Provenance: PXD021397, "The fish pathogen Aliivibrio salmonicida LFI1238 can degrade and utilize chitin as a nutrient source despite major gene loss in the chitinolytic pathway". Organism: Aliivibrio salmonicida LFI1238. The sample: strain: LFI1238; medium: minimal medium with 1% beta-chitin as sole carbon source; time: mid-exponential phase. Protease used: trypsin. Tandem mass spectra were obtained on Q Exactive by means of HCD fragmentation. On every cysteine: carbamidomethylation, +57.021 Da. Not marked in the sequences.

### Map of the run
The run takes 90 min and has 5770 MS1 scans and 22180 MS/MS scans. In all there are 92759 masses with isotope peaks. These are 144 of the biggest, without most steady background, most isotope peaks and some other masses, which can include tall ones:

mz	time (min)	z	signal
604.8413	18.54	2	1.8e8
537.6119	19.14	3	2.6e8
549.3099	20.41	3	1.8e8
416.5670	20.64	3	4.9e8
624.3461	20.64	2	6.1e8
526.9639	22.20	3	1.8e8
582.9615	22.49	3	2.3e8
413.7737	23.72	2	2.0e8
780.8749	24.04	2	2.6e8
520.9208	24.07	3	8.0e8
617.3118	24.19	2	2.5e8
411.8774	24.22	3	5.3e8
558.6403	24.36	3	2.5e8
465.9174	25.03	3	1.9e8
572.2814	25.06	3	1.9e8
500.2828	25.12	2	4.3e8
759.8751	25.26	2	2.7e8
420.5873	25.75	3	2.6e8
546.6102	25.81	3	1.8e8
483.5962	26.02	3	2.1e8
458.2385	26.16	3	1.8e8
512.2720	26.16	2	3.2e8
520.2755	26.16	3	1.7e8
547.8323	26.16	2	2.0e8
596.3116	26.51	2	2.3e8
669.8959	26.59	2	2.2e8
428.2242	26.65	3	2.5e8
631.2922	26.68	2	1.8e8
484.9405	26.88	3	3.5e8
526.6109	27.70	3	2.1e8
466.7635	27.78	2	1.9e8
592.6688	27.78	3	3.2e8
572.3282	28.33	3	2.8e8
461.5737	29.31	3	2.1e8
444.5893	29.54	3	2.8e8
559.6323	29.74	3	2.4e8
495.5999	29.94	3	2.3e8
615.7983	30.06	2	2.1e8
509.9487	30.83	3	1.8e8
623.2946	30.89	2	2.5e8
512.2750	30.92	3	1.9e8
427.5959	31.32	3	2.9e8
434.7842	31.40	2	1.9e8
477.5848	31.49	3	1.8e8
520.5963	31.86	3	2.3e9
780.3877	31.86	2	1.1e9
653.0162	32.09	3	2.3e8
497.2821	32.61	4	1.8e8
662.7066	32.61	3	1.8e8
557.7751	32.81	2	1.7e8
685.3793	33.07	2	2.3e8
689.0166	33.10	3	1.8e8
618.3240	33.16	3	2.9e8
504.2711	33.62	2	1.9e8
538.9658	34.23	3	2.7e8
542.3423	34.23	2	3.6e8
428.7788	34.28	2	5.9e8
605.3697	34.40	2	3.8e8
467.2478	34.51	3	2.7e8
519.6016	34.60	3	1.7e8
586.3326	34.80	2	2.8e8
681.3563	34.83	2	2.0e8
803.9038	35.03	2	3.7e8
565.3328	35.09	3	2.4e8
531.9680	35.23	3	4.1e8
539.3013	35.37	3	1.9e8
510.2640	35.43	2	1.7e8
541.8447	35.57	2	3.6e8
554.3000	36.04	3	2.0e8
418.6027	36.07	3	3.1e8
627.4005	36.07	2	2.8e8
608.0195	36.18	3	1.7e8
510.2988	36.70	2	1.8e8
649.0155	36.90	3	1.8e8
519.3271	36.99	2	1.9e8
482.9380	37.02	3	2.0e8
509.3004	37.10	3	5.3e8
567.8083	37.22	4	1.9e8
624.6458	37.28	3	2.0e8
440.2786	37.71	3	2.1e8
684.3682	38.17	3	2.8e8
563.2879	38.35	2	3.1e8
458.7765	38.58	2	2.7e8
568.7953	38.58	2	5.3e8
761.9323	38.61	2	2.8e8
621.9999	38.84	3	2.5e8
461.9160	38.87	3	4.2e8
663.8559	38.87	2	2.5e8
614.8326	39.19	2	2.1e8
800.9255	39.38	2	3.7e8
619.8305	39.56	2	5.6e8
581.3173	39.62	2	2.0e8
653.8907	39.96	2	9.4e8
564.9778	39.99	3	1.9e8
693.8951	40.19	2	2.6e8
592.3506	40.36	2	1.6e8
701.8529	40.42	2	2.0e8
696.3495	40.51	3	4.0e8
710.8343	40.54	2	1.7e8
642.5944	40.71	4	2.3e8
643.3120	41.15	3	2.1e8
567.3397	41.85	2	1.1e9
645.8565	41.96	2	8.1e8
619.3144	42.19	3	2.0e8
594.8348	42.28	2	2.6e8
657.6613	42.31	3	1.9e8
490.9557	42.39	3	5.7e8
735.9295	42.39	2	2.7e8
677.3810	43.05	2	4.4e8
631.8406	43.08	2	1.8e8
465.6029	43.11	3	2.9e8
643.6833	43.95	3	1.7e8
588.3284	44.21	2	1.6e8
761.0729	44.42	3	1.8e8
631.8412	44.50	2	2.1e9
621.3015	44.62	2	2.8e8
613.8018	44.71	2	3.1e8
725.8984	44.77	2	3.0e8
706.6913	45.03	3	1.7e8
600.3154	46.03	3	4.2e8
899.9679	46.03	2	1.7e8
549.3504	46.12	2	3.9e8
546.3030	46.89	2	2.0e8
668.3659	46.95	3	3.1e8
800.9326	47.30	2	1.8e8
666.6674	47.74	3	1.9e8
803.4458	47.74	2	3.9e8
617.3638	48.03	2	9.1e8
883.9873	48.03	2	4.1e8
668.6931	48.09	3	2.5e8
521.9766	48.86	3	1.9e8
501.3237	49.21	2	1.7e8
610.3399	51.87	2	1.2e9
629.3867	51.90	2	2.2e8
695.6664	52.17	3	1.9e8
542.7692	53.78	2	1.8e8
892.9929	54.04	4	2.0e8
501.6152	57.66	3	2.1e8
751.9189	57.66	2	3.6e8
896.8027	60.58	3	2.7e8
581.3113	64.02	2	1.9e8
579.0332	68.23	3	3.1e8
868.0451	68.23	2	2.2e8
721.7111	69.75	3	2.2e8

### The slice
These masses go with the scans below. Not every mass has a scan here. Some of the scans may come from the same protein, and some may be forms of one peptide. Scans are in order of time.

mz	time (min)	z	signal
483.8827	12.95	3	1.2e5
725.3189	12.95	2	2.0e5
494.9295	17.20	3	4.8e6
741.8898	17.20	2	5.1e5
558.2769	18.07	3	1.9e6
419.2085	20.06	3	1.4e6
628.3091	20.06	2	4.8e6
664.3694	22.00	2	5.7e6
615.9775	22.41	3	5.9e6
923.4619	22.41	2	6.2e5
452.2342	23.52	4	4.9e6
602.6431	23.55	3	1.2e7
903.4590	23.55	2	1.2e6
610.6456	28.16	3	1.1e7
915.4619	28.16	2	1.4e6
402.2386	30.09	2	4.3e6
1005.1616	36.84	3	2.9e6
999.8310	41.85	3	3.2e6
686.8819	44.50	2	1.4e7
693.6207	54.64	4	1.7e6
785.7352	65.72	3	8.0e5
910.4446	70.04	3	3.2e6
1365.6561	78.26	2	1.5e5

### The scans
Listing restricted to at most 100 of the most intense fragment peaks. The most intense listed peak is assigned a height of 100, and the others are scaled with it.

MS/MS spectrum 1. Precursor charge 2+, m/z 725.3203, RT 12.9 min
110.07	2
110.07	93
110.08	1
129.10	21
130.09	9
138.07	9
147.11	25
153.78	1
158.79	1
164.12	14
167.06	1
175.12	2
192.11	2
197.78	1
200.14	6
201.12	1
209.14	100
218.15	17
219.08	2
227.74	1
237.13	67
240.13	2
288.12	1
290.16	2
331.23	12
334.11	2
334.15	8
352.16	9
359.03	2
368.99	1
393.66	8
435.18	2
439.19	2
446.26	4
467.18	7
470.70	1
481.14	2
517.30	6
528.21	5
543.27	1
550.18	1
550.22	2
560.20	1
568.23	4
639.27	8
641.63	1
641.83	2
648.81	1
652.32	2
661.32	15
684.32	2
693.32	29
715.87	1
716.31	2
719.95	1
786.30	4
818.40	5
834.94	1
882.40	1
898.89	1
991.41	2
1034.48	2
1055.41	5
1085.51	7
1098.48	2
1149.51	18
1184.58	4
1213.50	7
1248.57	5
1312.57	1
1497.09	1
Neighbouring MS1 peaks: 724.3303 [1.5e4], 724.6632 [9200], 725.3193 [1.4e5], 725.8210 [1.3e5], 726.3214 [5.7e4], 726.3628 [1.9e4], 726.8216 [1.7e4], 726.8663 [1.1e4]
Peak identities: 147.11 = y1 +K; 218.15 = y2 +A; 331.23 = y3 +L; 446.26 = y4 +D; 517.30 = y5 +A; 882.40 = y8 +AM(+15.99)M(+15.99); 1098.48 = y10 +SE; 1213.50 = y11 +D; 1312.57 = y12 +V; 237.13 = b2 +HV; 352.16 = b3 +D; 439.19 = b4 +S; 568.23 = b5 +E; 639.27 = b6 +A; 786.30 = b7 +M(+15.99); 393.66 = b7++; 467.18 = b8++ +M(+15.99); 560.20 = b10++ +AD; 129.10 = y1-H2O; 130.09 = y1-NH3; 200.14 = y2-H2O; 201.12 = y2-NH3; 818.40 = y8-CH4SO; 1034.48 = y10-CH4SO; 1149.51 = y11-CH4SO; 1248.57 = y12-CH4SO; 334.15 = b3-H2O; 550.22 = b5-H2O; 1055.41 = b10-CH4SO; 209.14 = a2; 693.32 = precursor-CH4SO++; 219.08 = internal AM(+15.99); 288.12 = internal SEA; 334.11 = internal M(+15.99)AD; 481.14 = internal M(+15.99)M(+15.99)AD; 110.07 = Imm-H
Top hit: HVDSEAM(+15.99)M(+15.99)ADLAK
Reliability: confident
From: Amino acid biosynthesis aminotransferase (VSAL_II0789, B6ES58)

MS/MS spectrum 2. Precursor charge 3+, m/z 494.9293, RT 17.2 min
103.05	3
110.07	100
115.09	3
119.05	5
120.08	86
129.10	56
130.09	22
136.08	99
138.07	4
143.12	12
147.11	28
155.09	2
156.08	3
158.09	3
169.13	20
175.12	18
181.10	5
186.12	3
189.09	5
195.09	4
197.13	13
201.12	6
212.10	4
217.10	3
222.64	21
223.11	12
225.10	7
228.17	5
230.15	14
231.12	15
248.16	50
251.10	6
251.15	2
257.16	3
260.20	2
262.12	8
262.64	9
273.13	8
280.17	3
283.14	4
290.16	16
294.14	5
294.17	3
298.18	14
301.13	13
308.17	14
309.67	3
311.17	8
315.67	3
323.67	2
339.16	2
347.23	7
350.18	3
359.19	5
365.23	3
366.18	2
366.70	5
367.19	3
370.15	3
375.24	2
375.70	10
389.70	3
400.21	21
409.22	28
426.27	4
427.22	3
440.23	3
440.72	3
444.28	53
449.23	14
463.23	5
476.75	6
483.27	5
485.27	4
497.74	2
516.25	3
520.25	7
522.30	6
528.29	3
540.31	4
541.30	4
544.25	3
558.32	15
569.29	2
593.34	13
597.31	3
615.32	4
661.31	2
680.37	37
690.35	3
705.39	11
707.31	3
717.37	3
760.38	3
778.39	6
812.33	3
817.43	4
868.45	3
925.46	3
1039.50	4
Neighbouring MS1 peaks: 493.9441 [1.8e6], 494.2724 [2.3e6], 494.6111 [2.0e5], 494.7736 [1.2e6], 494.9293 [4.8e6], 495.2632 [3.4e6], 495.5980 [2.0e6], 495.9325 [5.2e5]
Peak identities: 147.11 = y1 +K; 248.16 = y2 +T; 347.23 = y3 +V; 444.28 = y4 +P; 222.64 = y4++; 558.32 = y5 +N; 705.39 = y6 +F; 868.45 = y7 +Y; 228.17 = b2 +VK; 365.23 = b3 +H; 528.29 = b4 +Y; 615.32 = b5 +S; 778.39 = b6 +Y; 389.70 = b6++; 925.46 = b7 +F; 463.23 = b7++; 1039.50 = b8 +N; 520.25 = b8++; 129.10 = y1-H2O; 130.09 = y1-NH3; 230.15 = y2-H2O; 426.27 = y4-H2O; 540.31 = y5-H2O; 541.30 = y5-NH3; 597.31 = b5-H2O; 760.38 = b6-H2O; 169.13 = internal PV-CO; 197.13 = internal PV; 201.12 = internal VT; 212.10 = internal NP; 223.11 = internal YS-CO; 251.10 = internal YS; 262.12 = internal FN; 273.13 = internal HY-CO; 280.17 = internal PVT-H2O; 298.18 = internal PVT; 301.13 = internal HY; 311.17 = internal NPV; 516.25 = internal KHYS; 110.07 = Imm-H; 120.08 = Imm-F; 136.08 = Imm-Y
Top hit: VKHYSYFNPVTK
Reliability: confident
From: Amino acid biosynthesis aminotransferase (VSAL_II0789, B6ES58)

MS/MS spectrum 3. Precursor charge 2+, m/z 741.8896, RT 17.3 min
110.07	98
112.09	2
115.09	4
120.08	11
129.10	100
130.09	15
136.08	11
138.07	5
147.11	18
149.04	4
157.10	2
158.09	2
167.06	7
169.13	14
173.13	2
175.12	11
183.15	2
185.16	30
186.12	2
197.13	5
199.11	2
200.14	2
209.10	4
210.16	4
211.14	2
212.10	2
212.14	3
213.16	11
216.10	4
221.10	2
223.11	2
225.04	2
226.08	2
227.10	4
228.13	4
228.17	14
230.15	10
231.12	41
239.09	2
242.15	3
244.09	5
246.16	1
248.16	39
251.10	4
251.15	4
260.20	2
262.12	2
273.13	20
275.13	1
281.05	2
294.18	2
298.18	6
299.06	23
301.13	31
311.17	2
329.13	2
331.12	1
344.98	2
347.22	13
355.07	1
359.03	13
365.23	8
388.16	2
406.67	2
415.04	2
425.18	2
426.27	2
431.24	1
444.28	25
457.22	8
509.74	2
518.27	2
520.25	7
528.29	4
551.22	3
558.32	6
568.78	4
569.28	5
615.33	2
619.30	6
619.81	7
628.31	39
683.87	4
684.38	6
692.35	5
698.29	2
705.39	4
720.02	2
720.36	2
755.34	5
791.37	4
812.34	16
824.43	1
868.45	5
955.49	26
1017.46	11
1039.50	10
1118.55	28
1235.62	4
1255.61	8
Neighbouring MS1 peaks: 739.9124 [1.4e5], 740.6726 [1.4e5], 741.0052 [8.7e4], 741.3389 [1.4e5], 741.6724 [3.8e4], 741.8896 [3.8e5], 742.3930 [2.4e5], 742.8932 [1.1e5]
The same neutral mass as scan 2, at another charge and at about the same time. The peaks in common include that scan's b8, b8++, y1, y2, y4, y5, y6 and y7.
Peak identities: 147.11 = y1 +K; 248.16 = y2 +T; 444.28 = y4 +PV; 558.32 = y5 +N; 705.39 = y6 +F; 868.45 = y7 +Y; 955.49 = y8 +S; 1118.55 = y9 +Y; 1255.61 = y10 +H; 628.31 = y10++; 692.35 = y11++ +K; 228.17 = b2 +VK; 365.23 = b3 +H; 528.29 = b4 +Y; 615.33 = b5 +S; 1039.50 = b8 +YFN; 520.25 = b8++; 568.78 = b9++ +P; 1235.62 = b10 +V; 129.10 = y1-H2O; 130.09 = y1-NH3; 230.15 = y2-H2O; 426.27 = y4-H2O; 619.30 = y10-H2O++; 210.16 = b2-H2O; 211.14 = b2-NH3; 347.22 = b3-H2O; 169.13 = internal PV-CO; 197.13 = internal PV; 212.10 = internal NP; 223.11 = internal YS-CO; 251.10 = internal YS; 262.12 = internal FN; 273.13 = internal HY-CO; 298.18 = internal PVT; 301.13 = internal HY; 311.17 = internal NPV; 388.16 = internal HYS; 425.18 = internal YFN; 551.22 = internal HYSY; 110.07 = Imm-H; 120.08 = Imm-F; 136.08 = Imm-Y; 569.28 = b9++ 13C; 619.81 = y10-H2O++ 13C
Top hit: VKHYSYFNPVTK
Reliability: confident
From: Amino acid biosynthesis aminotransferase (VSAL_II0789, B6ES58)
Another precursor seems to contribute: VLNESYM(+15.99)HNVPEGSESHFK (3+), giving 213.16 = b2; 294.18 = y2; 431.24 = y3; 518.27 = y4; 791.37 = y7; 1017.46 = y9

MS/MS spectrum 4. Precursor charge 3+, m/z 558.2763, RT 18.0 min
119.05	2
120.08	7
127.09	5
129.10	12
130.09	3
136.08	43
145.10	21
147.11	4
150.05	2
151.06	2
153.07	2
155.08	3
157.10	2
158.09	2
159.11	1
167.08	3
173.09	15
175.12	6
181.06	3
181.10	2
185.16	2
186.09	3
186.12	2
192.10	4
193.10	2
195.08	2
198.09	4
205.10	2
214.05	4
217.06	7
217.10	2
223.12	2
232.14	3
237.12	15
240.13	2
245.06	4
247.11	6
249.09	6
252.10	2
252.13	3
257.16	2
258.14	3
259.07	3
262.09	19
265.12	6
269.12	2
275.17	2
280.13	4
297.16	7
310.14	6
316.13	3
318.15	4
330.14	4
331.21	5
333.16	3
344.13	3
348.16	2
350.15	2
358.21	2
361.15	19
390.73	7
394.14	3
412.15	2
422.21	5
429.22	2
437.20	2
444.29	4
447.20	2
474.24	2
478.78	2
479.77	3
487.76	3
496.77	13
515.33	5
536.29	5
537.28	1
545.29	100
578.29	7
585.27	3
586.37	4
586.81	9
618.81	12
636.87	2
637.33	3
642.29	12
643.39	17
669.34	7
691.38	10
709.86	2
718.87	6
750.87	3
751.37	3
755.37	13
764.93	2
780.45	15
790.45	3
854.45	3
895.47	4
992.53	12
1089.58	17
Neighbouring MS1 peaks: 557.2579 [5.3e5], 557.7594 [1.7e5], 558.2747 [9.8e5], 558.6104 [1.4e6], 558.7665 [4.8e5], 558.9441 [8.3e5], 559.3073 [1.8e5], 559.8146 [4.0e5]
Peak identities: 175.12 = y1 +R; 232.14 = y2 +G; 331.21 = y3 +V; 444.29 = y4 +I; 515.33 = y5 +A; 586.37 = y6 +A; 643.39 = y7 +G; 780.45 = y8 +H; 390.73 = y8++; 895.47 = y9 +D; 992.53 = y10 +P; 496.77 = y10++; 1089.58 = y11 +P; 545.29 = y11++; 618.81 = y12++ +M(+15.99); 669.34 = y13++ +T; 750.87 = y14++ +Y; 173.09 = b2 +AT; 437.20 = b4 +YT; 158.09 = y1-NH3; 487.76 = y10-H2O++; 536.29 = y11-H2O++; 586.81 = y12-CH4SO++; 637.33 = y13-CH4SO++; 718.87 = y14-CH4SO++; 155.08 = b2-H2O; 318.15 = b3-H2O; 145.10 = a2; 129.10 = internal VG-CO; 157.10 = internal VG; 237.12 = internal TY-CO; 247.11 = internal TY-H2O; 249.09 = internal TM(+15.99); 265.12 = internal TY; 310.14 = internal PPD; 350.15 = internal PDH; 394.14 = internal YTM(+15.99)-H2O; 412.15 = internal YTM(+15.99); 447.20 = internal PPDH; 136.08 = Imm-Y; 751.37 = y14++ 13C
Top hit: ATYTM(+15.99)PPDHGAAIVGR
Reliability: confident
From: Amino acid biosynthesis aminotransferase (VSAL_II0789, B6ES58)

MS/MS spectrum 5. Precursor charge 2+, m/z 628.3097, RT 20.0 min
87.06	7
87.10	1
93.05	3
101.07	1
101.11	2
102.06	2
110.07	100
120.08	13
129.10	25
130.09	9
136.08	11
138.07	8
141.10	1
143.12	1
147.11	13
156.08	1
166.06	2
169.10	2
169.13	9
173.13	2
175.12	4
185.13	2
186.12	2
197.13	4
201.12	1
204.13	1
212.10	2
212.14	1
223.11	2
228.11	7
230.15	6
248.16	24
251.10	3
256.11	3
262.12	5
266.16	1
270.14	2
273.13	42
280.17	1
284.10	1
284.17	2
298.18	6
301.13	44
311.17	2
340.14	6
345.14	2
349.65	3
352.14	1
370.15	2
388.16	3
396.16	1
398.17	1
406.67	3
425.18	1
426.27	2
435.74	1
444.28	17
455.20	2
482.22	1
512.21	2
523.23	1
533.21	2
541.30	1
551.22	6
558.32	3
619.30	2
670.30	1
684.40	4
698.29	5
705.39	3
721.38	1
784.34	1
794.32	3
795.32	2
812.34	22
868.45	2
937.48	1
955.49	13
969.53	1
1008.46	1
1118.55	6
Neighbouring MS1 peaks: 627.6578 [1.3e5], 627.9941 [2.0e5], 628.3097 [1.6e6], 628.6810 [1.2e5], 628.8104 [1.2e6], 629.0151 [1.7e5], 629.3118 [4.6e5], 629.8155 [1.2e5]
Relative to scan 3, the neutral mass is about 227.16 Da lighter. The peaks in common include that scan's y1, y2, y4, y5, y6, y7, y8 and y9. Shifted by that mass, divided by the ion's charge: scan 3's b4 to 301.13 (b2 here), b5 to 388.16 (b3 here), b8 to 812.34 (b6 here), b8++ to 406.67 (b6++ here), b9++ to 455.20 (b7++ here).
Peak identities: 147.11 = y1 +K; 248.16 = y2 +T; 444.28 = y4 +PV; 558.32 = y5 +N; 705.39 = y6 +F; 868.45 = y7 +Y; 955.49 = y8 +S; 1118.55 = y9 +Y; 301.13 = b2 +HY; 388.16 = b3 +S; 551.22 = b4 +Y; 698.29 = b5 +F; 349.65 = b5++; 812.34 = b6 +N; 406.67 = b6++; 455.20 = b7++ +P; 1008.46 = b8 +V; 129.10 = y1-H2O; 130.09 = y1-NH3; 230.15 = y2-H2O; 426.27 = y4-H2O; 541.30 = y5-NH3; 937.48 = y8-H2O; 370.15 = b3-H2O; 533.21 = b4-H2O; 794.32 = b6-H2O; 795.32 = b6-NH3; 273.13 = a2; 523.23 = a4; 670.30 = a5; 784.34 = a6; 619.30 = precursor-H2O++; 169.13 = internal PV-CO; 173.13 = internal VT-CO; 197.13 = internal PV; 201.12 = internal VT; 212.10 = internal NP; 223.11 = internal YS-CO; 251.10 = internal YS; 262.12 = internal FN; 280.17 = internal PVT-H2O; 298.18 = internal PVT; 311.17 = internal NPV; 398.17 = internal SYF; 425.18 = internal YFN; 512.21 = internal SYFN; 87.06 = Imm-N; 101.11 = Imm-K; 110.07 = Imm-H; 120.08 = Imm-F; 136.08 = Imm-Y
Top hit: HYSYFNPVTK
Reliability: confident
From: Amino acid biosynthesis aminotransferase (VSAL_II0789, B6ES58)

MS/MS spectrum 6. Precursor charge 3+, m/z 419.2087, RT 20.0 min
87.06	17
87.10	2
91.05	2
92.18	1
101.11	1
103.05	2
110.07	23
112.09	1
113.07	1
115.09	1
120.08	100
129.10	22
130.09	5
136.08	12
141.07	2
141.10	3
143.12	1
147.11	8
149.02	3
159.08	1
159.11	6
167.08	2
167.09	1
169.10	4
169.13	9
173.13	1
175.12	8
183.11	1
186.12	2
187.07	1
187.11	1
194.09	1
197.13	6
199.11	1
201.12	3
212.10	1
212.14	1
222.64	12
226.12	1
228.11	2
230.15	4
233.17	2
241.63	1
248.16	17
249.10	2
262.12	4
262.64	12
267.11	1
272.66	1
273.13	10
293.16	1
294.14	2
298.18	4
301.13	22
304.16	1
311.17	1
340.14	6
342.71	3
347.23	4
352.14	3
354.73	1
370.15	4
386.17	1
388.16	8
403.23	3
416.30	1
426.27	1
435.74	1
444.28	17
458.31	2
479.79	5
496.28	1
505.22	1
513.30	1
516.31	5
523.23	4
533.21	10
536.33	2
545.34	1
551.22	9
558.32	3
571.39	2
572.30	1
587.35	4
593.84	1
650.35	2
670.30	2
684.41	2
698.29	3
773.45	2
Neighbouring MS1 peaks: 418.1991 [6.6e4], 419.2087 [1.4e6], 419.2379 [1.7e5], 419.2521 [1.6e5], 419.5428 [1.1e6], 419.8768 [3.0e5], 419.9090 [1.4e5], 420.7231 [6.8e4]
The same neutral mass as scan 5, at another charge and at about the same time. Shared peaks include scan 5's b2, b3, b4, b5, y1, y2, y4 and y5.
Peak identities: 147.11 = y1 +K; 248.16 = y2 +T; 347.23 = y3 +V; 444.28 = y4 +P; 222.64 = y4++; 558.32 = y5 +N; 301.13 = b2 +HY; 388.16 = b3 +S; 551.22 = b4 +Y; 698.29 = b5 +F; 129.10 = y1-H2O; 130.09 = y1-NH3; 230.15 = y2-H2O; 426.27 = y4-H2O; 370.15 = b3-H2O; 533.21 = b4-H2O; 267.11 = b4-H2O++; 273.13 = a2; 523.23 = a4; 670.30 = a5; 169.13 = internal PV-CO; 173.13 = internal VT-CO; 183.11 = internal VT-H2O; 197.13 = internal PV; 201.12 = internal VT; 212.10 = internal NP; 262.12 = internal FN; 298.18 = internal PVT; 311.17 = internal NPV; 87.06 = Imm-N; 101.11 = Imm-K; 110.07 = Imm-H; 120.08 = Imm-F; 136.08 = Imm-Y
Top hit: HYSYFNPVTK
Reliability: confident
From: Amino acid biosynthesis aminotransferase (VSAL_II0789, B6ES58)

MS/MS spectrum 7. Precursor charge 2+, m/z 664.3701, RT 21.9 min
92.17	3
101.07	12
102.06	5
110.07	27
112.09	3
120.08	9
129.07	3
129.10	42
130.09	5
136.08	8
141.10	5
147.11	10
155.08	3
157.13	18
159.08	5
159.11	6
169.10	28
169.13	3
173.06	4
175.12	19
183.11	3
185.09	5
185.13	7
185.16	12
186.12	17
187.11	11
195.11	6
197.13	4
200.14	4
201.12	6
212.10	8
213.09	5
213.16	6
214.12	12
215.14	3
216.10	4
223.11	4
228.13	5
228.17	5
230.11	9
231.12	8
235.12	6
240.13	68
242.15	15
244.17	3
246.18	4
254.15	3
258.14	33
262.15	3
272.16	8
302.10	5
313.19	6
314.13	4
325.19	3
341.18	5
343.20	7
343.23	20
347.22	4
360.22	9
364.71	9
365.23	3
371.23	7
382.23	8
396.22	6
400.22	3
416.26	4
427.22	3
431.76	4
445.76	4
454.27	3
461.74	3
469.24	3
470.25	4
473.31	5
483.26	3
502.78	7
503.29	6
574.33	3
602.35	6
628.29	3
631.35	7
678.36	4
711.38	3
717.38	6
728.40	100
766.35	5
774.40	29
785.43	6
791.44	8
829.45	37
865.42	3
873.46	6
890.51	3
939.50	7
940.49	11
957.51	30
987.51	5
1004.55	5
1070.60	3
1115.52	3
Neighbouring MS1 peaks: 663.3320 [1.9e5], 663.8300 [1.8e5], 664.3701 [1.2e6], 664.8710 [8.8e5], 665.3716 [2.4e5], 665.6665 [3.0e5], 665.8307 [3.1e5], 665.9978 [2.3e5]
Peak identities: 175.12 = y1 +R; 416.26 = y4 +GAL; 503.29 = y5 +S; 574.33 = y6 +A; 631.35 = y7 +G; 728.40 = y8 +P; 364.71 = y8++; 829.45 = y9 +T; 957.51 = y10 +Q; 1070.60 = y11 +I; 187.11 = b2 +VS; 258.14 = b3 +A; 371.23 = b4 +I; 711.38 = y8-NH3; 939.50 = y10-H2O; 940.49 = y10-NH3; 470.25 = y10-H2O++; 169.10 = b2-H2O; 240.13 = b3-H2O; 159.11 = a2; 343.23 = a4; 129.07 = internal GA; 155.08 = internal PG; 157.13 = internal AI-CO; 159.08 = internal SA; 185.13 = internal AI; 212.10 = internal QT-H2O; 216.10 = internal GAS; 230.11 = internal QT; 242.15 = internal IQ; 254.15 = internal SAI-H2O; 272.16 = internal SAI; 313.19 = internal AIQ; 325.19 = internal IQT-H2O; 343.20 = internal IQT; 400.22 = internal SAIQ; 101.07 = Imm-Q; 112.09 = Imm-R-NH3
Top hit: VSAIQTPGASGALR
Reliability: confident
From: Amino acid biosynthesis aminotransferase (VSAL_II0789, B6ES58)

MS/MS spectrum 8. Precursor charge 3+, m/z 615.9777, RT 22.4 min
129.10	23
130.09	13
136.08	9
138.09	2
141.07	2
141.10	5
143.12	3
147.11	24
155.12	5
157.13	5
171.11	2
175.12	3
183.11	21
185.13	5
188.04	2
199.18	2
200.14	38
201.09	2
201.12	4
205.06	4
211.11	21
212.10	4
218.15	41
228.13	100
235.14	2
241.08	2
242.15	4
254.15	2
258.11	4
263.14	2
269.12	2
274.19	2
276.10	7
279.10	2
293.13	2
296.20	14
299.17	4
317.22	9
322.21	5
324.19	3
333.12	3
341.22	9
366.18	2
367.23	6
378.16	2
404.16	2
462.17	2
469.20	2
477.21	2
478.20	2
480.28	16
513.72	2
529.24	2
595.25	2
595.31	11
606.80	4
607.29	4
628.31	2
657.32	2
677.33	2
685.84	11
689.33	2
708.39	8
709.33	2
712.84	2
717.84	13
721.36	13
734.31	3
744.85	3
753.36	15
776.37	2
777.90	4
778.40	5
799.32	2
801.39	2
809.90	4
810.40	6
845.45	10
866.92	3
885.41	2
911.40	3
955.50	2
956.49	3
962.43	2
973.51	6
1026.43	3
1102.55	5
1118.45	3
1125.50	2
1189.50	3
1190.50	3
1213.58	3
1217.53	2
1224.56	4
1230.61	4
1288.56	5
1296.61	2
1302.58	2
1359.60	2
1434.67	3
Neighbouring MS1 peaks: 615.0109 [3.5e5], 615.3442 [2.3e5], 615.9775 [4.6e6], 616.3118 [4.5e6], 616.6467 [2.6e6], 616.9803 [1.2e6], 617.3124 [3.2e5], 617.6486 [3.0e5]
Peak identities: 147.11 = y1 +K; 218.15 = y2 +A; 317.22 = y3 +V; 480.28 = y4 +Y; 595.31 = y5 +D; 708.39 = y6 +I; 845.45 = y7 +H; 973.51 = y8 +Q; 1102.55 = y9 +E; 1230.61 = y10 +Q; 689.33 = y11++ +M(+15.99); 1434.67 = y12 +G; 717.84 = y12++; 753.36 = y13++ +A; 809.90 = y14++ +I; 866.92 = y15++ +N; 228.13 = b2 +IN; 341.22 = b3 +I; 129.10 = y1-H2O; 130.09 = y1-NH3; 201.12 = y2-NH3; 955.50 = y8-H2O; 956.49 = y8-NH3; 1213.58 = y10-NH3; 606.80 = y10-H2O++; 607.29 = y10-NH3++; 657.32 = y11-CH4SO++; 685.84 = y12-CH4SO++; 709.33 = y12-NH3++; 721.36 = y13-CH4SO++; 744.85 = y13-NH3++; 777.90 = y14-CH4SO++; 801.39 = y14-NH3++; 211.11 = b2-NH3; 324.19 = b3-NH3; 200.14 = a2; 143.12 = internal VA-CO; 157.13 = internal IA-CO; 171.11 = internal VA; 185.13 = internal IA; 205.06 = internal GM(+15.99); 235.14 = internal YV-CO; 242.15 = internal IAG; 258.11 = internal QE; 263.14 = internal YV; 276.10 = internal M(+15.99)Q; 279.10 = internal DY; 299.17 = internal NIA; 333.12 = internal GM(+15.99)Q; 366.18 = internal HID; 378.16 = internal DYV; 404.16 = internal AGM(+15.99)Q; 462.17 = internal GM(+15.99)QE; 529.24 = internal HIDY; 136.08 = Imm-Y; 778.40 = y14-CH4SO++ 13C; 810.40 = y14++ 13C
Top hit: INIAGM(+15.99)QEQHIDYVAK
Reliability: confident
From: Amino acid biosynthesis aminotransferase (VSAL_II0789, B6ES58)

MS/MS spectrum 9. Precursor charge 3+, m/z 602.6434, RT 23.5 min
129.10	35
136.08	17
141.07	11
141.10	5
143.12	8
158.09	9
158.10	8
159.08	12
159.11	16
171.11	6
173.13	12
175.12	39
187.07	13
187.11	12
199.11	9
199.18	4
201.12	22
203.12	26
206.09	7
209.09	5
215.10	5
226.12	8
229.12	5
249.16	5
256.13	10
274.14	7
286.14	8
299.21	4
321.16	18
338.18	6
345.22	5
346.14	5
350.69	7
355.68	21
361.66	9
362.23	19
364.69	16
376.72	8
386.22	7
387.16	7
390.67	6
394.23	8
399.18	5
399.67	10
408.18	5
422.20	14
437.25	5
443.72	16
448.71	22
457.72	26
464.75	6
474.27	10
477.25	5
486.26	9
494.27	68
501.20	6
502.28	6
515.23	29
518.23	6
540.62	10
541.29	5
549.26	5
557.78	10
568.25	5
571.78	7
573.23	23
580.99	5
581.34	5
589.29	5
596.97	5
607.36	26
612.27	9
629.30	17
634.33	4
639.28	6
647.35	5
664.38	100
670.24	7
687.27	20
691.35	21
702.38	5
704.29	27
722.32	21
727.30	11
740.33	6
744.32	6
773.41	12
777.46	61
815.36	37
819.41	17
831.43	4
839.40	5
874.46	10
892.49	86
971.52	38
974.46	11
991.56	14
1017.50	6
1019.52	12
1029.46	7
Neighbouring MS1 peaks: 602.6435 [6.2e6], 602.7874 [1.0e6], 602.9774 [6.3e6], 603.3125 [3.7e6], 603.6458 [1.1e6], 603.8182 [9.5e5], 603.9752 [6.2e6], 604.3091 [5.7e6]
Peak identities: 175.12 = y1 +R; 338.18 = y2 +Y; 437.25 = y3 +V; 494.27 = y4 +G; 607.36 = y5 +I; 664.38 = y6 +G; 777.46 = y7 +L; 892.49 = y8 +D; 991.56 = y9 +V; 502.28 = y13+++; 540.62 = y14+++ +D; 187.07 = b2 +AD; 573.23 = b5 +DRD; 687.27 = b6 +N; 815.36 = b7 +K; 408.18 = b7++; 457.72 = b8++ +V; 1029.46 = b9 +D; 515.23 = b9++; 571.78 = b10++ +L; 158.09 = y1-NH3; 321.16 = y2-NH3; 477.25 = y4-NH3; 647.35 = y6-NH3; 670.24 = b6-NH3; 399.18 = b7-H2O++; 399.67 = b7-NH3++; 448.71 = b8-H2O++; 159.08 = a2; 596.97 = precursor-NH3+++; 143.12 = internal LG-CO; 171.11 = internal LG; 187.11 = internal VD-CO; 201.12 = internal DL-CO; 215.10 = internal VD; 229.12 = internal DL; 286.14 = internal DLG; 387.16 = internal DDR; 501.20 = internal DRDN; 136.08 = Imm-Y
Top hit: ADDRDNKVDLGIGVYR
Reliability: confident
From: Amino acid biosynthesis aminotransferase (VSAL_II0789, B6ES58)

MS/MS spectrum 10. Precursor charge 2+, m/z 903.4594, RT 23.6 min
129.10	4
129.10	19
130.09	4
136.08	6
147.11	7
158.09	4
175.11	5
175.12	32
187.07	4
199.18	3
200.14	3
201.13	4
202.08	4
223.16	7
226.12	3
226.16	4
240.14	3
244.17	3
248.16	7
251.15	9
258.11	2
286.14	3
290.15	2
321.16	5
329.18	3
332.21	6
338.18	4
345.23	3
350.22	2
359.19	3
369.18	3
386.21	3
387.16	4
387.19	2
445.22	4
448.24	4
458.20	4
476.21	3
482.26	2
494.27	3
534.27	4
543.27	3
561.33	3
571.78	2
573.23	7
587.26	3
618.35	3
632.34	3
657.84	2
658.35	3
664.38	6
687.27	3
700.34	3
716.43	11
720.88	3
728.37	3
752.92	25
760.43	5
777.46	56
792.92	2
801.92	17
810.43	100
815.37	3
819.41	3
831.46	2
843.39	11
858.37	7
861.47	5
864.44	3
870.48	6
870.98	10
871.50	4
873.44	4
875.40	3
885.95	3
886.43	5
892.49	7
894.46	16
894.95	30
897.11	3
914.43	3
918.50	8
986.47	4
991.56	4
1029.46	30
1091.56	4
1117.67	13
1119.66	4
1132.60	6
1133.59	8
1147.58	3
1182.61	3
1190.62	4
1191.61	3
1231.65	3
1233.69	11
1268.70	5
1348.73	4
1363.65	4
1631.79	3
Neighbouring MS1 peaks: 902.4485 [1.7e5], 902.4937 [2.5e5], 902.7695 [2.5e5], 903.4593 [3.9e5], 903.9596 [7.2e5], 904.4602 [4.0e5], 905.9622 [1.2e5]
Same neutral mass as scan 9, at another charge and at about the same time. The peaks in common include scan 9's b10++, y1, y2, y4, y6, y7, y8 and y9.
Peak identities: 175.12 = y1 +R; 338.18 = y2 +Y; 494.27 = y4 +GV; 664.38 = y6 +GI; 777.46 = y7 +L; 892.49 = y8 +D; 991.56 = y9 +V; 1119.66 = y10 +K; 1233.69 = y11 +N; 1348.73 = y12 +D; 752.92 = y13++ +R; 810.43 = y14++ +D; 187.07 = b2 +AD; 458.20 = b4 +DR; 573.23 = b5 +D; 687.27 = b6 +N; 815.37 = b7 +K; 914.43 = b8 +V; 1029.46 = b9 +D; 571.78 = b10++ +L; 1631.79 = b15; 158.09 = y1-NH3; 321.16 = y2-NH3; 760.43 = y7-NH3; 801.92 = y14-NH3++; 894.46 = precursor-H2O++; 894.95 = precursor-NH3++; 286.14 = internal DLG; 387.16 = internal DDR; 136.08 = Imm-Y
Top hit: ADDRDNKVDLGIGVYR
Reliability: confident
From: Amino acid biosynthesis aminotransferase (VSAL_II0789, B6ES58)

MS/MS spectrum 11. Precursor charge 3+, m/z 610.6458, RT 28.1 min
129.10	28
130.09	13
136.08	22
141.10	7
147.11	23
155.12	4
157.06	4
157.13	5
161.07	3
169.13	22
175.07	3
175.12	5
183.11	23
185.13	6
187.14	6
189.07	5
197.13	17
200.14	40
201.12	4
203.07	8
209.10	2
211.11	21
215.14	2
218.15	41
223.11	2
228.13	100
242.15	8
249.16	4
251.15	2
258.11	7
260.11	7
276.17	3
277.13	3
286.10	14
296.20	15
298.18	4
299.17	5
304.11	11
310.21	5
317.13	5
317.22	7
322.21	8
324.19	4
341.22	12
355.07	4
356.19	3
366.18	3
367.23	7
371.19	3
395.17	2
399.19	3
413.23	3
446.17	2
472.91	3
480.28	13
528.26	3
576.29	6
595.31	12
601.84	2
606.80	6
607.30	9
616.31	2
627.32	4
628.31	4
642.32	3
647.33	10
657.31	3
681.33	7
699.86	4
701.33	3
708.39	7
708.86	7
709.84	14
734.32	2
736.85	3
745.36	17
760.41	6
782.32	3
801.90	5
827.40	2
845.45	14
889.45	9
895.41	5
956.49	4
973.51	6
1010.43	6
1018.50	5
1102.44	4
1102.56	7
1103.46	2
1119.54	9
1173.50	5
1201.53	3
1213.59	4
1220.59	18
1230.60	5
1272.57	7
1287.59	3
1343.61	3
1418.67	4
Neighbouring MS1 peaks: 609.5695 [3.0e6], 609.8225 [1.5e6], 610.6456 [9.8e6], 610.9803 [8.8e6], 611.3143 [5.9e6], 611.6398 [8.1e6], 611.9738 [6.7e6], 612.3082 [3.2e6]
Relative to scan 8, the neutral mass is about 16.00 Da lighter. Recurring here: that scan's y3, y4, y5, y6, y7, y8, y9 and y10. Moved by the same mass, divided by the ion's charge: that scan's y11++ to 681.33, y12 to 1418.67, y12++ to 709.84, y13++ to 745.36, y14++ to 801.90.
Peak identities: 147.11 = y1 +K; 218.15 = y2 +A; 317.22 = y3 +V; 480.28 = y4 +Y; 595.31 = y5 +D; 708.39 = y6 +I; 845.45 = y7 +H; 973.51 = y8 +Q; 1102.56 = y9 +E; 1230.60 = y10 +Q; 681.33 = y11++ +M; 1418.67 = y12 +G; 709.84 = y12++; 745.36 = y13++ +A; 801.90 = y14++ +I; 228.13 = b2 +IN; 341.22 = b3 +I; 129.10 = y1-H2O; 130.09 = y1-NH3; 201.12 = y2-NH3; 956.49 = y8-NH3; 1213.59 = y10-NH3; 606.80 = y10-H2O++; 607.30 = y10-NH3++; 701.33 = y12-NH3++; 736.85 = y13-NH3++; 211.11 = b2-NH3; 324.19 = b3-NH3; 200.14 = a2; 157.13 = internal IA-CO; 161.07 = internal GM-CO; 185.13 = internal IA; 189.07 = internal GM; 242.15 = internal IAG; 251.15 = internal HI; 258.11 = internal QE; 260.11 = internal MQ; 299.17 = internal NIA; 317.13 = internal GMQ; 356.19 = internal NIAG; 366.18 = internal HID; 395.17 = internal EQH; 446.17 = internal GMQE; 136.08 = Imm-Y
Top hit: INIAGMQEQHIDYVAK
Reliability: confident
From: Amino acid biosynthesis aminotransferase (VSAL_II0789, B6ES58)

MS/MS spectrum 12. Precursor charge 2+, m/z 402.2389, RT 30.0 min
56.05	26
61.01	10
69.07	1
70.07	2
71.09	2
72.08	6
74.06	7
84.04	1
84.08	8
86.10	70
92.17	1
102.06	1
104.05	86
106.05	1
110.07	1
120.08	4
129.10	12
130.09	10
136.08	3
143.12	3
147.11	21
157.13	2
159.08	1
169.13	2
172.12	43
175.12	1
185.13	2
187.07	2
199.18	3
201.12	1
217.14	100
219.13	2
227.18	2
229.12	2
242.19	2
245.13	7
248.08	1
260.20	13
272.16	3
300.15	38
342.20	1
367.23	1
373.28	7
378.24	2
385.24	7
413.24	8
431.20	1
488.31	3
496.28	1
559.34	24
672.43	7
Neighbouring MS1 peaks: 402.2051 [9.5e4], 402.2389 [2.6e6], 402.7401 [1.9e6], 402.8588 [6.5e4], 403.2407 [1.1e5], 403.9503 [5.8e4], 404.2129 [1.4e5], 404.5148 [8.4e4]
Peak identities: 147.11 = y1 +K; 260.20 = y2 +I; 373.28 = y3 +L; 488.31 = y4 +D; 559.34 = y5 +A; 672.43 = y6 +I; 245.13 = b2 +MI; 431.20 = b4 +AD; 129.10 = y1-H2O; 130.09 = y1-NH3; 242.19 = y2-H2O; 217.14 = a2; 157.13 = internal IA-CO; 159.08 = internal AD-CO; 185.13 = internal IA; 187.07 = internal AD; 199.18 = internal LI-CO; 201.12 = internal DL-CO; 227.18 = internal LI; 229.12 = internal DL; 300.15 = internal IAD; 342.20 = internal DLI; 413.24 = internal IADL; 84.08 = Imm-K-NH3; 86.10 = Imm-L/I; 104.05 = Imm-M
Top hit: MIADLIK
Reliability: confident
From: Amino acid biosynthesis aminotransferase (VSAL_II0789, B6ES58)

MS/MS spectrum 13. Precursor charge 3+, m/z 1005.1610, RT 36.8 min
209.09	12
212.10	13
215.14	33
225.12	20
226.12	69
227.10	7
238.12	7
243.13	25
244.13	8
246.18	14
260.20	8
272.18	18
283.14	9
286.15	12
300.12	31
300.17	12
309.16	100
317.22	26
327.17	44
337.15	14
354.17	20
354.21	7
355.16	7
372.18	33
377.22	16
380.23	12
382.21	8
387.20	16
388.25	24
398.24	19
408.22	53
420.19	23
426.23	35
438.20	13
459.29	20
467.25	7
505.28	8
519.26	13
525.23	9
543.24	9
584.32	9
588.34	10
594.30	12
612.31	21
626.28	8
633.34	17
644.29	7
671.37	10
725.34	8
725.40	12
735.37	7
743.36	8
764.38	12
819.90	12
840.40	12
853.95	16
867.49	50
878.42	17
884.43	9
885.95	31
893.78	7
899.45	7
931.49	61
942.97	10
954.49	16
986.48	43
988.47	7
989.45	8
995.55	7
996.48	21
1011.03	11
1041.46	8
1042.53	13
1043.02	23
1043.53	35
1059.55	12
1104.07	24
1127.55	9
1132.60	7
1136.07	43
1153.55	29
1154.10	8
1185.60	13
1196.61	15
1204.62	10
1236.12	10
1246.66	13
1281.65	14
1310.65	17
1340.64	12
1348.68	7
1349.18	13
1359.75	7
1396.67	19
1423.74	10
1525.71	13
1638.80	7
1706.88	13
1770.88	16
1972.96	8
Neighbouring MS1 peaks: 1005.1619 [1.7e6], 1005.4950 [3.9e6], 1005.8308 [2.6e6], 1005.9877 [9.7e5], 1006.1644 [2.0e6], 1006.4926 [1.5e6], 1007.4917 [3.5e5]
Peak identities: 260.20 = y2 +LK; 317.22 = y3 +G; 388.25 = y4 +A; 459.29 = y5 +A; 588.34 = y6 +E; 735.37 = y7 +M(+15.99); 931.49 = y9 +PV; 1059.55 = y10 +Q; 1196.61 = y11 +H; 1310.65 = y12 +N; 1423.74 = y13 +I; 1770.88 = y16 +PSY; 885.95 = y16++; 942.97 = y17++ +N; 986.48 = y18++ +S; 1043.02 = y19++ +I; 1136.07 = y20++ +W; 1185.60 = y21++ +V; 1236.12 = y22++ +T; 1348.68 = y25++ +PGA; 899.45 = y25+++; 543.24 = b6; 644.29 = b7 +T; 743.36 = b8 +V; 1042.53 = b10 +WI; 1340.64 = b13 +SNP; 286.15 = y6-NH3++; 671.37 = y7-CH4SO; 867.49 = y9-CH4SO; 995.55 = y10-CH4SO; 1246.66 = y12-CH4SO; 1706.88 = y16-CH4SO; 853.95 = y16-CH4SO++; 954.49 = y18-CH4SO++; 1011.03 = y19-CH4SO++; 1104.07 = y20-CH4SO++; 1127.55 = y20-NH3++; 300.12 = b3-H2O; 525.23 = b6-H2O; 626.28 = b7-H2O; 725.34 = b8-H2O; 226.12 = internal PGA; 327.17 = internal PGAT; 355.16 = internal EPGA; 387.20 = internal TVW; 426.23 = internal PGATV; 612.31 = internal PGATVW; 1043.53 = y19++ 13C; 1349.18 = y25++ 13C
Top hit: STEPGATVWISNPSYINHQPVM(+15.99)EAAGLK
Reliability: confident
From: Amino acid biosynthesis aminotransferase (VSAL_II0789, B6ES58)

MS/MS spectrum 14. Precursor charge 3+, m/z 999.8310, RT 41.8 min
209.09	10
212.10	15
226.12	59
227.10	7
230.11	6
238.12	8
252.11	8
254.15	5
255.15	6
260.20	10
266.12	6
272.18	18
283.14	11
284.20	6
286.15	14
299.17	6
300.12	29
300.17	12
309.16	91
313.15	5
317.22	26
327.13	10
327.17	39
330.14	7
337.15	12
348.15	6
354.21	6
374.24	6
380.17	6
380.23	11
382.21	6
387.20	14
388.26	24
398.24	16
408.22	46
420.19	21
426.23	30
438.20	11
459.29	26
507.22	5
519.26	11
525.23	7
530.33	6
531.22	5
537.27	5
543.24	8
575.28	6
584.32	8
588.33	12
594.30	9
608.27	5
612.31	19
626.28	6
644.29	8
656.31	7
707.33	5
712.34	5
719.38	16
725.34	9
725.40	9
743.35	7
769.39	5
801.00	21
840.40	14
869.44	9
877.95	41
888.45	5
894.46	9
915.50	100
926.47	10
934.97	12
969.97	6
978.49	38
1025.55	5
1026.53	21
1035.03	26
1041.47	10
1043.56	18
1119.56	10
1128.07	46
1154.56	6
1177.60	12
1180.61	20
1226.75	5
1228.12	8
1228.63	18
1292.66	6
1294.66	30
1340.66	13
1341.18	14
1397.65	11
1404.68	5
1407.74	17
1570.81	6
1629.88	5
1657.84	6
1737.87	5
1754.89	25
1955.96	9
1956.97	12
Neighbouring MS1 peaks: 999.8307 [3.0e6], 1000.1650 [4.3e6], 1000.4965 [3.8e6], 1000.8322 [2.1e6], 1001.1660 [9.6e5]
Compared with scan 13, the neutral mass is about 15.99 Da lighter. Shared peaks include scan 13's b7, b8, b13, y2, y3, y4, y5 and y6. Moved by the same mass: scan 13's y7 to 719.38, y9 to 915.50, y10 to 1043.56, y11 to 1180.61, y12 to 1294.66.
Peak identities: 260.20 = y2 +LK; 317.22 = y3 +G; 388.26 = y4 +A; 459.29 = y5 +A; 588.33 = y6 +E; 719.38 = y7 +M; 915.50 = y9 +PV; 1043.56 = y10 +Q; 1180.61 = y11 +H; 1294.66 = y12 +N; 1407.74 = y13 +I; 1570.81 = y14 +Y; 1657.84 = y15 +S; 1754.89 = y16 +P; 877.95 = y16++; 934.97 = y17++ +N; 1955.96 = y18 +S; 978.49 = y18++; 1035.03 = y19++ +I; 1128.07 = y20++ +W; 1177.60 = y21++ +V; 1228.12 = y22++ +T; 543.24 = b6; 644.29 = b7 +T; 743.35 = b8 +V; 1340.66 = b13; 286.15 = y6-NH3++; 1025.55 = y10-H2O; 1026.53 = y10-NH3; 1737.87 = y16-NH3; 869.44 = y16-NH3++; 969.97 = y18-NH3++; 1119.56 = y20-NH3++; 300.12 = b3-H2O; 525.23 = b6-H2O; 626.28 = b7-H2O; 725.34 = b8-H2O; 209.09 = internal EP-H2O; 212.10 = internal NP; 226.12 = internal QP; 227.10 = internal EP; 230.11 = internal GAT; 252.11 = internal NH; 266.12 = internal HQ; 272.18 = internal WI-CO; 300.17 = internal WI; 327.17 = internal PGAT; 330.14 = internal PSY-H2O; 348.15 = internal PSY; 380.17 = internal NHQ; 387.20 = internal TVW; 426.23 = internal PGATV; 575.28 = internal PSYIN; 612.31 = internal PGATVW; 712.34 = internal PSYINH; 1228.63 = y22++ 13C; 1956.97 = y18 13C
Top hit: STEPGATVWISNPSYINHQPVMEAAGLK
Reliability: confident
From: Amino acid biosynthesis aminotransferase (VSAL_II0789, B6ES58)

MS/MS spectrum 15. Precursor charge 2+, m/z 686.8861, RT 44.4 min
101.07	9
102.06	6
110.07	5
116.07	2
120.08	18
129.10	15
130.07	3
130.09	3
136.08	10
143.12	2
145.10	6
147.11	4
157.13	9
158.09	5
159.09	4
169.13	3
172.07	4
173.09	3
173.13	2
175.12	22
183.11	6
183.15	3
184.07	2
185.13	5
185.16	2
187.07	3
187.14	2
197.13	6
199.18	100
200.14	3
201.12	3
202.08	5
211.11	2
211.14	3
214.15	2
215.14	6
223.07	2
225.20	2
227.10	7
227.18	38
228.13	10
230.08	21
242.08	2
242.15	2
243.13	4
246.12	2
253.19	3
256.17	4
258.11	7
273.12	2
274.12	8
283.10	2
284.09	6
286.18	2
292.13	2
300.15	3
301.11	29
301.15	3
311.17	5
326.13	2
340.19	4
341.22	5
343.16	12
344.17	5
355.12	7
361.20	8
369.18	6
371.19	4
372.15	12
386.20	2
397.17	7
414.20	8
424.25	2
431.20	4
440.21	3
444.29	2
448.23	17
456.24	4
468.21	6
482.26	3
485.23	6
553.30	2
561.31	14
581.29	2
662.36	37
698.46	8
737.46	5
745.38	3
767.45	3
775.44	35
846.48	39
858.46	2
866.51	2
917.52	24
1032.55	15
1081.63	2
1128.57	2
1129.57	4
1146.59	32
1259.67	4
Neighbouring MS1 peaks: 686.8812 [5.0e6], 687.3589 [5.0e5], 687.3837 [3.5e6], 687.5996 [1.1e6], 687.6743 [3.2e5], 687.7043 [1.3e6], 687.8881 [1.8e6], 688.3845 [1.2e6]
Peak identities: 175.12 = y1 +R; 361.20 = y2 +W; 448.23 = y3 +S; 561.31 = y4 +L; 662.36 = y5 +T; 775.44 = y6 +L; 846.48 = y7 +A; 917.52 = y8 +A; 1032.55 = y9 +D; 1146.59 = y10 +N; 1259.67 = y11 +L; 227.18 = b2 +IL; 341.22 = b3 +N; 456.24 = b4 +D; 158.09 = y1-NH3; 344.17 = y2-NH3; 431.20 = y3-NH3; 1128.57 = y10-H2O; 1129.57 = y10-NH3; 581.29 = b6-NH3; 199.18 = a2; 157.13 = internal AL-CO; 173.13 = internal LS-CO; 183.11 = internal LS-H2O; 185.13 = internal AL; 187.07 = internal DA; 187.14 = internal LT-CO; 197.13 = internal LT-H2O; 200.14 = internal LN-CO; 201.12 = internal LS; 202.08 = internal ND-CO; 215.14 = internal LT; 228.13 = internal LN; 230.08 = internal ND; 246.12 = internal SW-CO; 256.17 = internal AAL; 258.11 = internal DAA; 274.12 = internal SW; 286.18 = internal ALT; 301.11 = internal NDA; 343.16 = internal LND; 371.19 = internal DAAL; 372.15 = internal NDAA; 414.20 = internal LNDA; 159.09 = Imm-W
Top hit: ILNDAALTLSWR
Reliability: confident
From: Amino acid biosynthesis aminotransferase (VSAL_II0789, B6ES58)
Another precursor seems to contribute: TAQILPEIISKEPLGPVVR (3+), giving 173.09 = b2; 301.15 = b3; 737.46 = y7; 866.51 = y8; 1081.63 = y10

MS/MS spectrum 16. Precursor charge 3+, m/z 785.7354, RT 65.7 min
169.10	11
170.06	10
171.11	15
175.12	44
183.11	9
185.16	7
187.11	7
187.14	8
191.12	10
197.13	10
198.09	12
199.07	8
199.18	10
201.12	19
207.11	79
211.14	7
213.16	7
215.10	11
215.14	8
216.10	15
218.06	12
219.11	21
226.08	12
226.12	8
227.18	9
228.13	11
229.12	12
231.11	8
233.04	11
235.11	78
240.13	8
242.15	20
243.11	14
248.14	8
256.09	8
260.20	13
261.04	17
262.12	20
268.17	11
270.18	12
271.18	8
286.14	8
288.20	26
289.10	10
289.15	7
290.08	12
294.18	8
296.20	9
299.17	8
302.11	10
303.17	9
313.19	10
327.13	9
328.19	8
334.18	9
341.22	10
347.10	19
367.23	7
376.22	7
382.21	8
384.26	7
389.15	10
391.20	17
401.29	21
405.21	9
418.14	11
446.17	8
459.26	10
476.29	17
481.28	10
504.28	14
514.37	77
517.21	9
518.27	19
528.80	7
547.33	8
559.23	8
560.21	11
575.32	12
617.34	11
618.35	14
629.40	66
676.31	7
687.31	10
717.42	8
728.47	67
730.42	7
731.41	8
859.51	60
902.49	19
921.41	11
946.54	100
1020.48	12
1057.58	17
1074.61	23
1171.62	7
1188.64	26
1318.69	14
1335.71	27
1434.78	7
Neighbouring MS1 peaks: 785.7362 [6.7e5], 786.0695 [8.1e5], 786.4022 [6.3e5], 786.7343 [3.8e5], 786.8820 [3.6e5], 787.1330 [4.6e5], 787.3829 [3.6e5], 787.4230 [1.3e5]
Peak identities: 175.12 = y1 +R; 288.20 = y2 +L; 401.29 = y3 +L; 514.37 = y4 +L; 629.40 = y5 +D; 728.47 = y6 +V; 859.51 = y7 +M; 946.54 = y8 +S; 1074.61 = y9 +Q; 1188.64 = y10 +N; 1335.71 = y11 +F; 1434.78 = y12 +V; 235.11 = b2 +AY; 334.18 = b3 +V; 391.20 = b4 +G; 504.28 = b5 +L; 575.32 = b6 +A; 921.41 = b9 +GCE; 1020.48 = b10 +V; 271.18 = y2-NH3; 384.26 = y3-NH3; 1057.58 = y9-NH3; 528.80 = y9-H2O++; 1171.62 = y10-NH3; 1318.69 = y11-NH3; 207.11 = a2; 476.29 = a5; 547.33 = a6; 171.11 = internal GL; 187.11 = internal VD-CO; 198.09 = internal QS-H2O; 199.18 = internal LL-CO; 201.12 = internal EV-CO; 215.10 = internal VD; 216.10 = internal QS; 218.06 = internal GC; 227.18 = internal LL; 229.12 = internal EV; 242.15 = internal GLA; 243.11 = internal NQ; 262.12 = internal FN; 270.18 = internal VGL; 289.10 = internal AGC; 290.08 = internal CE; 299.17 = internal GLAG; 328.19 = internal VDL; 341.22 = internal VGLA; 347.10 = internal GCE; 389.15 = internal CEV; 418.14 = internal AGCE; 446.17 = internal GCEV
Top hit: AYVGLAGCEVFNQSMVDLLLR
Reliability: confident
From: Amino acid biosynthesis aminotransferase (VSAL_II0789, B6ES58)

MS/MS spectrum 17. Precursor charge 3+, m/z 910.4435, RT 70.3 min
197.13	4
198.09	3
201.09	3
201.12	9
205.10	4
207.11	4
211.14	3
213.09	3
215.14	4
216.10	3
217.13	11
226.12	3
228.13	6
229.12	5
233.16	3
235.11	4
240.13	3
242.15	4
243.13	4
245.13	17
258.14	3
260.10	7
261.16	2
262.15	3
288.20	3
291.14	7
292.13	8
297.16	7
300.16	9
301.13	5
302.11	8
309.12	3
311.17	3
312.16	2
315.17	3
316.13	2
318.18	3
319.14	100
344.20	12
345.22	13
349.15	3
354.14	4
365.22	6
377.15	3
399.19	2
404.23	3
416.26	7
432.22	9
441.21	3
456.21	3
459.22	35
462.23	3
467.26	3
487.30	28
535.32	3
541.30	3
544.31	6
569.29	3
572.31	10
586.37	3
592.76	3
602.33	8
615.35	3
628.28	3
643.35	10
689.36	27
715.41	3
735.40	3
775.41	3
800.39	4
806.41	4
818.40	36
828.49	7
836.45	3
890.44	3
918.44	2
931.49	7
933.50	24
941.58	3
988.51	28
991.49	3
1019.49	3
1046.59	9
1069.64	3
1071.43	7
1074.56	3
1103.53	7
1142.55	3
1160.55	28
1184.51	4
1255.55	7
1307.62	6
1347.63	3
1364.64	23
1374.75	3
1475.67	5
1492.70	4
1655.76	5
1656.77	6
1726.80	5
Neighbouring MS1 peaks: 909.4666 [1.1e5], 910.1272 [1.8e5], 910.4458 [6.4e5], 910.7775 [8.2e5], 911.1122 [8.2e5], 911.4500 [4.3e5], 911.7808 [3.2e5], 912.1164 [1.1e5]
Peak identities: 288.20 = y2 +LR; 345.22 = y3 +G; 416.26 = y4 +A; 487.30 = y5 +A; 602.33 = y6 +D; 689.36 = y7 +S; 818.40 = y8 +E; 931.49 = y9 +L; 988.51 = y10 +G; 1103.53 = y11 +D; 1160.55 = y12 +G; 1307.62 = y13 +F; 1364.64 = y14 +G; 1492.70 = y15 +Q; 1655.76 = y16 +Y; 1726.80 = y17 +A; 319.14 = b3 +NGF; 432.22 = b4 +I; 775.41 = b7 +PFV; 890.44 = b8 +D; 1074.56 = b10 +IA; 800.39 = y8-H2O; 1142.55 = y12-H2O; 1475.67 = y15-NH3; 301.13 = b3-H2O; 302.11 = b3-NH3; 291.14 = a3; 404.23 = a4; 201.12 = internal DI-CO; 205.10 = internal GF; 207.11 = internal AY-CO; 211.14 = internal IP; 215.14 = internal LE-CO; 217.13 = internal PF-CO; 229.12 = internal DI; 233.16 = internal FI-CO; 235.11 = internal AY; 242.15 = internal AGL; 243.13 = internal LE; 245.13 = internal PF; 261.16 = internal FI; 292.13 = internal YQ; 300.16 = internal DIA; 318.18 = internal GFI; 344.20 = internal PFV; 349.15 = internal YQG; 377.15 = internal GFGD; 459.22 = internal PFVD; 572.31 = internal PFVDI; 643.35 = internal PFVDIA; 1656.77 = y16 13C
Top hit: NGFIPFVDIAYQGFGDGLESDAAGLR
Reliability: confident
From: Amino acid biosynthesis aminotransferase (VSAL_II0789, B6ES58)

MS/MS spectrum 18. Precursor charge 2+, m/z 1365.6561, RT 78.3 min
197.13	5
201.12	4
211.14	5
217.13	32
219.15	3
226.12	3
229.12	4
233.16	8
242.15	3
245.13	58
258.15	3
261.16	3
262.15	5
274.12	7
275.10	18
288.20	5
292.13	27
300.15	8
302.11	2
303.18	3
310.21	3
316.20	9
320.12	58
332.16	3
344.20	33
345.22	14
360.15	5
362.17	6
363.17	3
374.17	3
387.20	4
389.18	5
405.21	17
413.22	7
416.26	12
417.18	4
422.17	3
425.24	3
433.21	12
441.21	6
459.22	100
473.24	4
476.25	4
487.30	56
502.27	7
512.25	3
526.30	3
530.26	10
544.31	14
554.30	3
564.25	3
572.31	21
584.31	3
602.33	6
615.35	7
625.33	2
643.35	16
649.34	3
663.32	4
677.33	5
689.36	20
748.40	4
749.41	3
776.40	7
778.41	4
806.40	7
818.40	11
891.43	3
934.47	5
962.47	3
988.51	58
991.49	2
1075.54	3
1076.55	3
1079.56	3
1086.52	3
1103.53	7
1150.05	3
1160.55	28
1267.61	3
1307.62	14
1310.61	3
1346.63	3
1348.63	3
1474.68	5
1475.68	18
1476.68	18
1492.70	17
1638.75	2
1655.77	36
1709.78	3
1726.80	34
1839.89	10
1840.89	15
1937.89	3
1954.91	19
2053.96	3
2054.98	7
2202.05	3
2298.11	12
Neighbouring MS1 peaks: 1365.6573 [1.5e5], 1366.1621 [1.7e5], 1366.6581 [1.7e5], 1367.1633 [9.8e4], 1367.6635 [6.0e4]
Against scan 17, this peptide measures about 0.99 Da heavier. The peaks in common include scan 17's y8, y10, y11, y12, y13, y15, y16 and y17. Shifted by that mass: scan 17's b3 to 320.12, b4 to 433.21, b7 to 776.40, b8 to 891.43, b10 to 1075.54.
Peak identities: 288.20 = y2 +LR; 345.22 = y3 +G; 416.26 = y4 +A; 487.30 = y5 +A; 602.33 = y6 +D; 689.36 = y7 +S; 818.40 = y8 +E; 988.51 = y10 +GL; 1103.53 = y11 +D; 1160.55 = y12 +G; 1307.62 = y13 +F; 1492.70 = y15 +QG; 1655.77 = y16 +Y; 1726.80 = y17 +A; 1839.89 = y18 +I; 1954.91 = y19 +D; 2298.11 = y22 +PFV; 320.12 = b3 +N(+0.98)GF; 433.21 = b4 +I; 530.26 = b5 +P; 677.33 = b6 +F; 776.40 = b7 +V; 891.43 = b8 +D; 1075.54 = b10 +IA; 584.31 = y6-H2O; 1346.63 = y14-H2O; 1474.68 = y15-H2O; 1475.68 = y15-NH3; 1638.75 = y16-NH3; 1709.78 = y17-NH3; 1937.89 = y19-NH3; 302.11 = b3-H2O; 512.25 = b5-H2O; 292.13 = a3; 405.21 = a4; 502.27 = a5; 649.34 = a6; 748.40 = a7; 201.12 = internal DI-CO; 211.14 = internal IP; 217.13 = internal PF-CO; 229.12 = internal DI; 233.16 = internal FI-CO; 242.15 = internal AGL; 245.13 = internal PF; 261.16 = internal FI; 300.15 = internal DIA; 344.20 = internal PFV; 362.17 = internal FVD; 363.17 = internal AYQ; 459.22 = internal PFVD; 476.25 = internal IAYQ; 572.31 = internal PFVDI; 643.35 = internal PFVDIA; 1076.55 = b10 13C; 1476.68 = y15-NH3 13C; 1840.89 = y18 13C
Top hit: N(+0.98)GFIPFVDIAYQGFGDGLESDAAGLR
Reliability: fairly confident
From: Amino acid biosynthesis aminotransferase (VSAL_II0789, B6ES58)

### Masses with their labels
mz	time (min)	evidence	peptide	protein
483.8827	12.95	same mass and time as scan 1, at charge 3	HVDSEAM(+15.99)M(+15.99)ADLAK	Amino acid biosynthesis aminotransferase (B6ES58)
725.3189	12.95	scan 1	HVDSEAM(+15.99)M(+15.99)ADLAK	Amino acid biosynthesis aminotransferase (B6ES58)
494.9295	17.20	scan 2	VKHYSYFNPVTK	Amino acid biosynthesis aminotransferase (B6ES58)
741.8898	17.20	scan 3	VKHYSYFNPVTK	Amino acid biosynthesis aminotransferase (B6ES58)
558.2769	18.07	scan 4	ATYTM(+15.99)PPDHGAAIVGR	Amino acid biosynthesis aminotransferase (B6ES58)
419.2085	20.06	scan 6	HYSYFNPVTK	Amino acid biosynthesis aminotransferase (B6ES58)
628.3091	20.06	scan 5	HYSYFNPVTK	Amino acid biosynthesis aminotransferase (B6ES58)
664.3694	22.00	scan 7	VSAIQTPGASGALR	Amino acid biosynthesis aminotransferase (B6ES58)
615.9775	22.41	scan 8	INIAGM(+15.99)QEQHIDYVAK	Amino acid biosynthesis aminotransferase (B6ES58)
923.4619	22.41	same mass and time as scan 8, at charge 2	INIAGM(+15.99)QEQHIDYVAK	Amino acid biosynthesis aminotransferase (B6ES58)
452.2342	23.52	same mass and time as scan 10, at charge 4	ADDRDNKVDLGIGVYR	Amino acid biosynthesis aminotransferase (B6ES58)
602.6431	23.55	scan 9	ADDRDNKVDLGIGVYR	Amino acid biosynthesis aminotransferase (B6ES58)
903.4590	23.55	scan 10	ADDRDNKVDLGIGVYR	Amino acid biosynthesis aminotransferase (B6ES58)
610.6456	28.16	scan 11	INIAGMQEQHIDYVAK	Amino acid biosynthesis aminotransferase (B6ES58)
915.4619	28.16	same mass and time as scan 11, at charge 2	INIAGMQEQHIDYVAK	Amino acid biosynthesis aminotransferase (B6ES58)
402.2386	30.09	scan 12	MIADLIK	Amino acid biosynthesis aminotransferase (B6ES58)
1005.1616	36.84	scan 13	STEPGATVWISNPSYINHQPVM(+15.99)EAAGLK	Amino acid biosynthesis aminotransferase (B6ES58)
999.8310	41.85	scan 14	STEPGATVWISNPSYINHQPVMEAAGLK	Amino acid biosynthesis aminotransferase (B6ES58)
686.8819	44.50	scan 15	ILNDAALTLSWR	Amino acid biosynthesis aminotransferase (B6ES58)
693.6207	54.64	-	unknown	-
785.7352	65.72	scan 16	AYVGLAGCEVFNQSMVDLLLR	Amino acid biosynthesis aminotransferase (B6ES58)
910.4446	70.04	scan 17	NGFIPFVDIAYQGFGDGLESDAAGLR	Amino acid biosynthesis aminotransferase (B6ES58)
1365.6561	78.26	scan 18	N(+0.98)GFIPFVDIAYQGFGDGLESDAAGLR	Amino acid biosynthesis aminotransferase (B6ES58)

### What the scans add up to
- Scans 1, 2, 3, 4, 5, 6, 7, 8, 9, 10, 11, 12, 13, 14, 15, 16, 17 and 18: 12 peptides of Amino acid biosynthesis aminotransferase (VSAL_II0789, B6ES58). These scans cover residues 22-37, 64-84, 92-165, 201-226, 278-305 and 372-387 of its 395 residues.